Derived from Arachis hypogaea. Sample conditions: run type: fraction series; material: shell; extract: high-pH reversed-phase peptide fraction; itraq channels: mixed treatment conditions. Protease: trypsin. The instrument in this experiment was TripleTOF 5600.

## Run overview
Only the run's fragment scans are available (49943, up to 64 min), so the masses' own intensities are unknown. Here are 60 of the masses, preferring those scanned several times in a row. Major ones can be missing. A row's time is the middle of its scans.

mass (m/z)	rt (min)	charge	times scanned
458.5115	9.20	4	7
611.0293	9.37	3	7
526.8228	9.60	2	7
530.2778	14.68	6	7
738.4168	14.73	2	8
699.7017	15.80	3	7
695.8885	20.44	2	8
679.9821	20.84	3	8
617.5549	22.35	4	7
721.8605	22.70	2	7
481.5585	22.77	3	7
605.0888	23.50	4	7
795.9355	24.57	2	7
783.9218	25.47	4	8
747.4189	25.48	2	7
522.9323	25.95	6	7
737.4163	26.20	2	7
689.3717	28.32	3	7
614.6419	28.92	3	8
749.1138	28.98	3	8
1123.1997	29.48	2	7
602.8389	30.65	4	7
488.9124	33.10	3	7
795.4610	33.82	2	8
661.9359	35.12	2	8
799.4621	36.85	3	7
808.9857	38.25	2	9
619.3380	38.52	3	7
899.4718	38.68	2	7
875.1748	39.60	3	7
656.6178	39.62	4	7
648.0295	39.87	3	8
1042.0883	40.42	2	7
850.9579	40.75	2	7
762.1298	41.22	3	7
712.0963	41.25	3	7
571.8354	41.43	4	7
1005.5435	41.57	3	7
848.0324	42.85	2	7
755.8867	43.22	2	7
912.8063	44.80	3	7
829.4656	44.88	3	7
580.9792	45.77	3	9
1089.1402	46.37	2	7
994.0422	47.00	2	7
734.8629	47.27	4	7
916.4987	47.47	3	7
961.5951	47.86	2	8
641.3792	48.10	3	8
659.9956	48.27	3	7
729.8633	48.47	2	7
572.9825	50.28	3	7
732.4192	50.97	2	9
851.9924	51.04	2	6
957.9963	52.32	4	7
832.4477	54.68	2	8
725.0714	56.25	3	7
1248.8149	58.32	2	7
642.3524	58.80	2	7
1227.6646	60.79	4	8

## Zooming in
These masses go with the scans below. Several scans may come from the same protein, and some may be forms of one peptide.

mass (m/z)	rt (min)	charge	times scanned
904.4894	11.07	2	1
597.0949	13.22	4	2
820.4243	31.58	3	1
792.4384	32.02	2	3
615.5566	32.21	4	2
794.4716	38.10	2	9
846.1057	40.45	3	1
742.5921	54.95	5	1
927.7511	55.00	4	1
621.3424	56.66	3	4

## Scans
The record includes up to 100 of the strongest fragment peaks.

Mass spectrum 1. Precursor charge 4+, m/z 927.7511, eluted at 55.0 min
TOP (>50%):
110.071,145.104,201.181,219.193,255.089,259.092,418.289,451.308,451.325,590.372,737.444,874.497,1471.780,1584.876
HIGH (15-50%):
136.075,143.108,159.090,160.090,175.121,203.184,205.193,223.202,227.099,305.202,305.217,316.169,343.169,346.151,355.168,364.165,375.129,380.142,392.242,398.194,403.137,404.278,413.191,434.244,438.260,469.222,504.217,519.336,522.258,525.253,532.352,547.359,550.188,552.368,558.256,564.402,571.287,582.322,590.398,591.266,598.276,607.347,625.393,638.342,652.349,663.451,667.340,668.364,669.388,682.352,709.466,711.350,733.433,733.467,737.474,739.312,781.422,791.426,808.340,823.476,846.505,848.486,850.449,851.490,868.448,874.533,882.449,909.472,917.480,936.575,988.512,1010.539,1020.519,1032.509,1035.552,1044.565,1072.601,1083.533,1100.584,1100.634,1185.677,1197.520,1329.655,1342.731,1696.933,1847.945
Fragment annotation: 451.325 = y1 +K(itraq8), 564.402 = y2 +L, 936.575 = y5 +IC(cam)V, 1847.945 = y13, 418.289 = b1 +(itraq8)-L, 519.336 = b2 +T, 590.372 = b3 +A, 737.444 = b4 +F, 874.497 = b5 +H, 1100.584 = b7 +PE, 607.347 = b8 2+ +I, 1342.731 = b9 +E, 1471.780 = b10 +E, 1584.876 = b11 +L, 1185.677 = y7-NH3, 846.505 = a5, 1072.601 = a7, 711.350 = PEIEEL internal, 110.071 = imm H, 136.075 = imm Y
Candidate: (itraq8)-LTAFHPEIEELLYSSVENEEHIC(cam)VLK(itraq8) (near certain)
From: Sucrose synthase (Ahy_A01g001757, A0A445EPP4)

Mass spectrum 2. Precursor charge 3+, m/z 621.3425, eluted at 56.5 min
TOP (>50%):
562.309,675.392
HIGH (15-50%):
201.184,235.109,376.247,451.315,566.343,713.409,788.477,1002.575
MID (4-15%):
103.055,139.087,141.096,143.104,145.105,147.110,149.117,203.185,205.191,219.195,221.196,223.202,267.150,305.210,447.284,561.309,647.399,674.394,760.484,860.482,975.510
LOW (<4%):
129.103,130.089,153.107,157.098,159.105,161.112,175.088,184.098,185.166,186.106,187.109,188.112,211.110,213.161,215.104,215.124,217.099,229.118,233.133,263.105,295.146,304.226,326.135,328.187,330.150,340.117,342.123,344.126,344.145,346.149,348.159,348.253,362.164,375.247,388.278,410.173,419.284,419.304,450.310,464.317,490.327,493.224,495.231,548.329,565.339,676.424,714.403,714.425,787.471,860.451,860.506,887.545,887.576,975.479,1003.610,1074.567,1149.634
Fragment annotation: 451.315 = y1 +K(itraq8), 566.343 = y2 +D, 713.409 = y3 +F, 860.482 = y4 +F, 975.510 = y5 +D, 1074.567 = y6 +V, 376.247 = b1 +(itraq8)-A, 447.284 = b2 +A, 562.309 = b3 +D, 675.392 = b4 +L, 788.477 = b5 +L, 887.545 = b6 +V, 1002.575 = b7 +D, 1149.634 = b8 +F, 548.329 = y2-H2O, 348.253 = a1, 419.284 = a2, 647.399 = a4, 760.484 = a5, 229.118 = DL internal, 328.187 = LVD internal, 305.210 = intact tag
Candidate: (itraq8)-AADLLVDFFDK(itraq8) (near certain)
From: Sucrose synthase (Ahy_A01g001757, A0A445EPP4)

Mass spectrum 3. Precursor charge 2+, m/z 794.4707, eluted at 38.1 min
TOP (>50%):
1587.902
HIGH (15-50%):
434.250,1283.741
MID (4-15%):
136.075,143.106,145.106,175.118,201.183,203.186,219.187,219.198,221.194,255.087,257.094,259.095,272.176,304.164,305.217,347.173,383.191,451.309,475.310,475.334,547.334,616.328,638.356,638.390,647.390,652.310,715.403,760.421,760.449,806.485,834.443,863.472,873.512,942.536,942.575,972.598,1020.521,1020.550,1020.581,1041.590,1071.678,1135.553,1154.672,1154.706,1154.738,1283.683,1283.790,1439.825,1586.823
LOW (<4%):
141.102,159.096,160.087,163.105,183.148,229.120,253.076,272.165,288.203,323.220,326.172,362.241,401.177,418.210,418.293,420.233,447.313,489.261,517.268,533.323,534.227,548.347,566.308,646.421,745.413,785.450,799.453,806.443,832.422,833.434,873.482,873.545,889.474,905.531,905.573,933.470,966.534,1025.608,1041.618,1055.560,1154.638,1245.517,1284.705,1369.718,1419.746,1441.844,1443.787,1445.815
Fragment annotation: 175.118 = y1 +R, 347.173 = y3 +GD, 418.210 = y4 +A, 517.268 = y5 +V, 715.403 = y7 +VV, 942.536 = y9 +NL, 1041.618 = y10 +V, 1154.706 = y11 +L, 434.250 = b1 +(itraq8)-E, 547.334 = b2 +L, 760.449 = b4 +VN, 873.545 = b5 +L, 972.598 = b6 +V, 1071.678 = b7 +V, 401.177 = y4-NH3
Candidate: (itraq8)-ELVNLVVVAGDR (near certain)
From: Sucrose synthase (Ahy_A01g001757, A0A445EPP4)

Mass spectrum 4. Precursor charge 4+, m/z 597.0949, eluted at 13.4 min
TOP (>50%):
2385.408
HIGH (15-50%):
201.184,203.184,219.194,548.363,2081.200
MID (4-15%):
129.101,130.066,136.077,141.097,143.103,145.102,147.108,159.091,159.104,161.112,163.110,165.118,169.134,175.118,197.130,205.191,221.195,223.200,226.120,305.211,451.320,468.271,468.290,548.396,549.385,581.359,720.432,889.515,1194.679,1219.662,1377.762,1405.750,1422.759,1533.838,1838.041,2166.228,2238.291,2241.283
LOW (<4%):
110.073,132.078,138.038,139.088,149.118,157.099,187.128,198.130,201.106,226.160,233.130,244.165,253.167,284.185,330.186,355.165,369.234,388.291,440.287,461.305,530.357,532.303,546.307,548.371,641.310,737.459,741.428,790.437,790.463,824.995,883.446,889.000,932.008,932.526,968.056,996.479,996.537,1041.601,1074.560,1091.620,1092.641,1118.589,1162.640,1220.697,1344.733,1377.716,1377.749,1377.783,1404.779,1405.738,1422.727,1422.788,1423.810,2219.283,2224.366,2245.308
Fragment annotation: 451.320 = y1 +K(itraq8), 226.160 = y1 2+, 548.371 = y2 +P, 824.995 = y9 2+, 468.271 = b1 +(itraq8)-Y, 581.359 = b2 +L, 737.459 = b3 +R, 369.234 = b3 2+, 1091.620 = b6 +PQE, 546.307 = b6 2+, 1162.640 = b7 +A, 1219.662 = b8 +G, 1405.750 = b9 +W, 1838.041 = b10 +K(itraq8), 968.056 = b11 2+ +P, 530.357 = y2-H2O, 720.432 = b3-NH3, 440.287 = a1, 1377.749 = a9, 2385.408 = prec, 136.077 = imm Y, 159.091 = imm W, 305.211 = intact tag
Candidate: (itraq8)-YLRPQEAGWK(itraq8)PK(itraq8) (near certain)
From: Calnexin homolog (Ahy_A03g012339, A0A445DT61)

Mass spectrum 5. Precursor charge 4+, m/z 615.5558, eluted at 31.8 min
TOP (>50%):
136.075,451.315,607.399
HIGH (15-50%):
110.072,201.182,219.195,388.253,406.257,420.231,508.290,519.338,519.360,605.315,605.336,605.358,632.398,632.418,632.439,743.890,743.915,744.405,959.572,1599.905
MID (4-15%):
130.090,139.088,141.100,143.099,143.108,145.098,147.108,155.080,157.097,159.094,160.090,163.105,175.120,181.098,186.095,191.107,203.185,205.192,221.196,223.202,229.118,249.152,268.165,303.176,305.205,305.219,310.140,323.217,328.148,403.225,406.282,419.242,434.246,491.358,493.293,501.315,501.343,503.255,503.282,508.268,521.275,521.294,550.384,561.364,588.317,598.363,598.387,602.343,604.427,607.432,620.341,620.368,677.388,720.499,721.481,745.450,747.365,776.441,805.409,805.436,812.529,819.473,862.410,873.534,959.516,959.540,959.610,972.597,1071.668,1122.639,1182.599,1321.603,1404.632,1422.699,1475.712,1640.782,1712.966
Fragment annotation: 175.120 = y1 +R, 508.290 = y4 +GLY, 605.336 = y5 +P, 303.176 = y5 2+, 819.473 = y7 +TL, 521.294 = b2 +(itraq8)-DT, 677.388 = b4 +VG, 805.436 = b5 +Q, 1422.699 = b10, 747.365 = b11 2+ +A, 1640.782 = b12 +F, 434.246 = y3-NH3, 588.317 = y5-NH3, 503.282 = b2-H2O, 602.343 = b3-H2O, 1475.712 = b11-H2O, 862.410 = b13-H2O 2+, 493.293 = a2, 268.165 = LPG internal, 110.072 = imm H, 136.075 = imm Y
Candidate: (itraq8)-DTVGQYESHTAFTLPGLYR (near certain)
From: Sucrose synthase (Ahy_A01g001757, A0A445EPP4)

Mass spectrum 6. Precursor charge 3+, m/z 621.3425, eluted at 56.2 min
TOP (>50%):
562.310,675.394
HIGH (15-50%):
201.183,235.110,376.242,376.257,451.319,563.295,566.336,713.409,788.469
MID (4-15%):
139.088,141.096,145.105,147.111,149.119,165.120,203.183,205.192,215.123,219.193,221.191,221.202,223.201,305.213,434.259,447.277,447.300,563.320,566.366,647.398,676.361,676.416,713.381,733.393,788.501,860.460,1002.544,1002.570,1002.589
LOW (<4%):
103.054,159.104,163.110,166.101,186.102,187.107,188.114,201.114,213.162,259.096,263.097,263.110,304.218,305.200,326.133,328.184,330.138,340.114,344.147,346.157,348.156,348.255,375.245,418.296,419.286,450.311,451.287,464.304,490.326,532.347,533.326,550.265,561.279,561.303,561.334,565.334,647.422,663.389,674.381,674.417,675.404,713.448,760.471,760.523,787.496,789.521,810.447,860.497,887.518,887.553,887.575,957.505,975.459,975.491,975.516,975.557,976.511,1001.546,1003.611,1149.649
Same precursor as scan 2 and at about the same time. Recurring here: that scan's b6, b7, b8, y1, y2, y3, y4 and y5.
Fragment annotation: 451.319 = y1 +K(itraq8), 566.336 = y2 +D, 713.409 = y3 +F, 860.497 = y4 +F, 975.516 = y5 +D, 376.257 = b1 +(itraq8)-A, 562.310 = b3 +AD, 675.394 = b4 +L, 788.469 = b5 +L, 887.553 = b6 +V, 1002.570 = b7 +D, 1149.649 = b8 +F, 957.505 = y5-H2O, 348.255 = a1, 419.286 = a2, 647.398 = a4, 328.184 = LVD internal, 305.213 = intact tag
Candidate: (itraq8)-AADLLVDFFDK(itraq8) (near certain)
From: Sucrose synthase (Ahy_A01g001757, A0A445EPP4)

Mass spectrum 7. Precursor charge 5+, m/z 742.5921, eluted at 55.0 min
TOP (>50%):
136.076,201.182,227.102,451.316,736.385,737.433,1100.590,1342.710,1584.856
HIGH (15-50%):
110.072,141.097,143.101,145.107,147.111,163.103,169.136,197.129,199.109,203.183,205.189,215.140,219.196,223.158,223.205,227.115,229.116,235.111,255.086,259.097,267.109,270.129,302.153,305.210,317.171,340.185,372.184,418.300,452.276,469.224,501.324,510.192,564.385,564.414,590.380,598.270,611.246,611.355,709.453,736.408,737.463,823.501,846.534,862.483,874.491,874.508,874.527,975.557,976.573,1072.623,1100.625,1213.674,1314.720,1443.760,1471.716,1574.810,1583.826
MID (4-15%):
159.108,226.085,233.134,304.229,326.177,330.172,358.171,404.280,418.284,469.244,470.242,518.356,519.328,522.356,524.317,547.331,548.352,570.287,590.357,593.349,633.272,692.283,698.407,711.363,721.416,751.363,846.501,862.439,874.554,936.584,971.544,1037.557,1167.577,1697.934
Fragment annotation: 451.316 = y1 +K(itraq8), 823.501 = y4 +C(cam)VL, 936.584 = y5 +I, 1574.810 = y10, 418.300 = b1 +(itraq8)-L, 590.380 = b3 +TA, 737.463 = b4 +F, 874.508 = b5 +H, 971.544 = b6 +P, 1100.590 = b7 +E, 1213.674 = b8 +I, 1342.710 = b9 +E, 736.385 = b10 2+ +E, 1584.856 = b11 +L, 1697.934 = b12 +L, 1314.720 = y8-NH3, 501.324 = b2-H2O, 709.453 = a4, 340.185 = PEI internal, 510.192 = NEEH internal, 598.270 = PEIEE internal, 110.072 = imm H, 136.076 = imm Y, 305.210 = intact tag
Candidate: (itraq8)-LTAFHPEIEELLYSSVENEEHIC(cam)VLK(itraq8) as its M+1 isotope (very likely) or (itraq8)-LTAFHPEIEELLYSSVEN(deam)EEHIC(cam)VLK(itraq8) (long shot)
Deamidation and a 13C precursor both add about 1 Da.
From: Sucrose synthase (Ahy_A01g001757, A0A445EPP4)

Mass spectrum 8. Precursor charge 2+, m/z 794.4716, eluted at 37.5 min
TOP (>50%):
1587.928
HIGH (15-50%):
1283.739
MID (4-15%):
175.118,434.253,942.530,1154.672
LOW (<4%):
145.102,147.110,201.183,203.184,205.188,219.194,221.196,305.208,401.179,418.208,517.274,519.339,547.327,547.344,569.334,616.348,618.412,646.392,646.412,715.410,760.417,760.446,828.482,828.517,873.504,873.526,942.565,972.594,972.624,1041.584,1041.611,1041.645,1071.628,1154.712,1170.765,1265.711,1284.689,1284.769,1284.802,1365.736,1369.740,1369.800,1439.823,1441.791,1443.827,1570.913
The same precursor as scan 3. Shared peaks include that scan's b5, b6, y1, y4, y5, y7, y9 and y10.
Fragment annotation: 175.118 = y1 +R, 418.208 = y4 +AGD, 517.274 = y5 +V, 616.348 = y6 +V, 715.410 = y7 +V, 828.482 = y8 +L, 942.530 = y9 +N, 1041.611 = y10 +V, 1154.672 = y11 +L, 434.253 = b1 +(itraq8)-E, 547.344 = b2 +L, 646.412 = b3 +V, 760.446 = b4 +N, 873.526 = b5 +L, 972.594 = b6 +V, 401.179 = y4-NH3, 569.334 = y11-NH3 2+, 519.339 = a2, 618.412 = a3, 1587.928 = prec, 305.208 = intact tag
Candidate: (itraq8)-ELVNLVVVAGDR (near certain)
From: Sucrose synthase (Ahy_A01g001757, A0A445EPP4)

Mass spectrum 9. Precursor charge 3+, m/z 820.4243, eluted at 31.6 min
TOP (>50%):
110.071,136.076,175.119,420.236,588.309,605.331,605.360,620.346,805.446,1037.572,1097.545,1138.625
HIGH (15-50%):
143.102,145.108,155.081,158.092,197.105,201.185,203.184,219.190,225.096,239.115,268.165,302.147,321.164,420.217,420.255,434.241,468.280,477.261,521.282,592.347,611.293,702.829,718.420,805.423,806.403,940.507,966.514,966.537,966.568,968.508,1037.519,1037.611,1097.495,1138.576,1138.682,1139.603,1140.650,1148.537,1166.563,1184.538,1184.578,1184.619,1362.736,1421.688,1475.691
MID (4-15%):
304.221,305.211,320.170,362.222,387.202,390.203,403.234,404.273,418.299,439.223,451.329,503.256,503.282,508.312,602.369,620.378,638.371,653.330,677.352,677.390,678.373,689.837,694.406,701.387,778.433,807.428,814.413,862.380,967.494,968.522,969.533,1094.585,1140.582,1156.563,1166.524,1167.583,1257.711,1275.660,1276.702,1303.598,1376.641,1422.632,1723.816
The same neutral mass as scan 5, in a different charge state and at about the same time. The peaks in common include scan 5's b2, b4, b5, y1 and y5.
Fragment annotation: 175.119 = y1 +R, 605.331 = y5, 718.420 = y6 +L, 966.537 = y8 +FT, 1037.572 = y9 +A, 1138.625 = y10 +T, 1275.660 = y11 +H, 1362.736 = y12 +S, 420.236 = b1 +(itraq8)-D, 521.282 = b2 +T, 620.346 = b3 +V, 677.390 = b4 +G, 805.446 = b5 +Q, 968.508 = b6 +Y, 1097.545 = b7 +E, 1184.578 = b8 +S, 158.092 = y1-NH3, 320.170 = y2-H2O, 434.241 = y3-NH3, 588.309 = y5-NH3, 701.387 = y6-NH3, 503.282 = b2-H2O, 1166.563 = b8-H2O, 1303.598 = b9-H2O, 702.829 = b10-H2O 2+, 1475.691 = b11-H2O, 1723.816 = b13-H2O, 967.494 = b15-H2O 2+, 940.507 = a6, 814.413 = prec-H2O 3+, 155.081 = PG internal, 197.105 = SH-CO internal, 225.096 = SH internal, 239.115 = HT internal, 268.165 = LPG internal, 110.071 = imm H, 136.076 = imm Y, 305.211 = intact tag
Candidate: (itraq8)-DTVGQYESHTAFTLPGLYR (near certain)
From: Sucrose synthase (Ahy_A01g001757, A0A445EPP4)

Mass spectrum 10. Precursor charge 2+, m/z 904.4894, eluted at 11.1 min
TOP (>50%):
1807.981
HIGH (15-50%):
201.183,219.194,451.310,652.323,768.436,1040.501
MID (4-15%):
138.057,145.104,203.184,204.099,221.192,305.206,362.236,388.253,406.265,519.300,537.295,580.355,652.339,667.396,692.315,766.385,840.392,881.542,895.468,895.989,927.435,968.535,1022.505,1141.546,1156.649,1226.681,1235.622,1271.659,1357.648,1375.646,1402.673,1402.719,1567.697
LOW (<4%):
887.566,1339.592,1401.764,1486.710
Fragment annotation: 451.310 = y1 +K(itraq8), 580.355 = y2 +E, 667.396 = y3 +S, 768.436 = y4 +T, 881.542 = y5 +L, 1156.649 = y8 +STS, 1271.659 = y9 +D, 1402.719 = y10 +M, 406.265 = b1 +(itraq8)-T, 537.295 = b2 +M, 652.323 = b3 +D, 840.392 = b5 +ST, 927.435 = b6 +S, 1357.648 = b10, 519.300 = b2-H2O, 1022.505 = b7-H2O, 895.468 = prec-H2O 2+
Candidate: (itraq8)-TMDSTSLTSEK(itraq8) (near certain)
From: Proteasome alpha-type subunits domain-containing protein (Ahy_B02g061349, A0A445AKS9)

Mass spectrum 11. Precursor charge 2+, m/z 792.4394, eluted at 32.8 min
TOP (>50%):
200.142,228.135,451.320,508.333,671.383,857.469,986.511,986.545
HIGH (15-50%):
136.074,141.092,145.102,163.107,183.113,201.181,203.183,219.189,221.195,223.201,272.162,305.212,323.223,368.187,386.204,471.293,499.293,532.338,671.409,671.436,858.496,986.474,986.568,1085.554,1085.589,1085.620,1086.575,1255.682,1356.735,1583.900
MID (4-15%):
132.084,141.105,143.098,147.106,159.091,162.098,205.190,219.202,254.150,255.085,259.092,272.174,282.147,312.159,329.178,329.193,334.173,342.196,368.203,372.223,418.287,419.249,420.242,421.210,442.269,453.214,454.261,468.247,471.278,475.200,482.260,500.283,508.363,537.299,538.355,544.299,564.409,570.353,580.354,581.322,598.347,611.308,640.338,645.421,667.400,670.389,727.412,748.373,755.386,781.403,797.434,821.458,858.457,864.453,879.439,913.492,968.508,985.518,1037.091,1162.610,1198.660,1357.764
Fragment annotation: 451.320 = y1 +K(itraq8), 508.333 = y2 +G, 671.409 = y3 +Y, 857.469 = y4 +W, 986.511 = y5 +E, 1085.589 = y6 +V, 1198.660 = y7 +L, 1255.682 = y8 +G, 1356.735 = y9 +T, 228.135 = b2 +NI, 329.178 = b3 +T, 386.204 = b4 +G, 499.293 = b5 +L, 598.347 = b6 +V, 727.412 = b7 +E, 913.492 = b8 +W, 968.508 = y5-H2O, 312.159 = b3-NH3, 368.187 = b4-H2O, 482.260 = b5-NH3, 580.354 = b6-H2O, 581.322 = b6-NH3, 200.142 = a2, 471.293 = a5, 570.353 = a6, 136.074 = imm Y, 159.091 = imm W, 305.212 = intact tag
Candidate: NITGLVEWYGK(itraq8) (near certain)
From: Sucrose synthase (Ahy_A01g001757, A0A445EPP4)

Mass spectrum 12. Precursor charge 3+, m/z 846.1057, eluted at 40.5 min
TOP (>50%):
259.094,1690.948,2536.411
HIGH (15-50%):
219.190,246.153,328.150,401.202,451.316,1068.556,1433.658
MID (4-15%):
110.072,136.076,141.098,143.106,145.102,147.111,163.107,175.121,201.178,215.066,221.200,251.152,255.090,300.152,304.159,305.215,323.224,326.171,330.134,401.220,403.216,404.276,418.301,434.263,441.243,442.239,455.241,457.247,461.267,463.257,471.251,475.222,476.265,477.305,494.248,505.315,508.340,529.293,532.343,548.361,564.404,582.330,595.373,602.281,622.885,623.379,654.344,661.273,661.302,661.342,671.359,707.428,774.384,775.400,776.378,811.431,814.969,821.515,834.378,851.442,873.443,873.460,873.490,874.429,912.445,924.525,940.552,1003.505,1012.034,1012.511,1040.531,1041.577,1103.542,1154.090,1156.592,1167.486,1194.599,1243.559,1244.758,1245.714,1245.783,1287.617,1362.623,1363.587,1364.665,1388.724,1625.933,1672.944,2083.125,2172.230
Fragment annotation: none made
Candidate: not identified

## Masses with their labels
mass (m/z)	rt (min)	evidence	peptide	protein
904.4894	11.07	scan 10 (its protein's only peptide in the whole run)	(itraq8)-TMDSTSLTSEK(itraq8)	Proteasome alpha-type subunits domain-containing protein (A0A445AKS9) (rests on one peptide)
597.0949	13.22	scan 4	(itraq8)-YLRPQEAGWK(itraq8)PK(itraq8)	Calnexin homolog (A0A445DT61)
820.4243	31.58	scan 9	(itraq8)-DTVGQYESHTAFTLPGLYR	Sucrose synthase (A0A445EPP4)
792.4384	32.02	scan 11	NITGLVEWYGK(itraq8)	Sucrose synthase (A0A445EPP4)
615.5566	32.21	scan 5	(itraq8)-DTVGQYESHTAFTLPGLYR	Sucrose synthase (A0A445EPP4)
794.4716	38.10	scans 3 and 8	(itraq8)-ELVNLVVVAGDR	Sucrose synthase (A0A445EPP4)
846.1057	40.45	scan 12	not assigned	-
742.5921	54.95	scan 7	(itraq8)-LTAFHPEIEELLYSSVENEEHIC(cam)VLK(itraq8) as its M+1 isotope	Sucrose synthase (A0A445EPP4)
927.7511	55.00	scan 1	(itraq8)-LTAFHPEIEELLYSSVENEEHIC(cam)VLK(itraq8)	Sucrose synthase (A0A445EPP4)
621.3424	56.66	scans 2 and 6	(itraq8)-AADLLVDFFDK(itraq8)	Sucrose synthase (A0A445EPP4)

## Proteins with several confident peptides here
- Scans 1, 2, 3, 5, 6, 7, 8, 9 and 11: 5 peptides of Sucrose synthase (Ahy_A01g001757, A0A445EPP4). These scans cover residues 489-507, 541-566, 584-594, 600-611 and 718-728 of its 806 residues.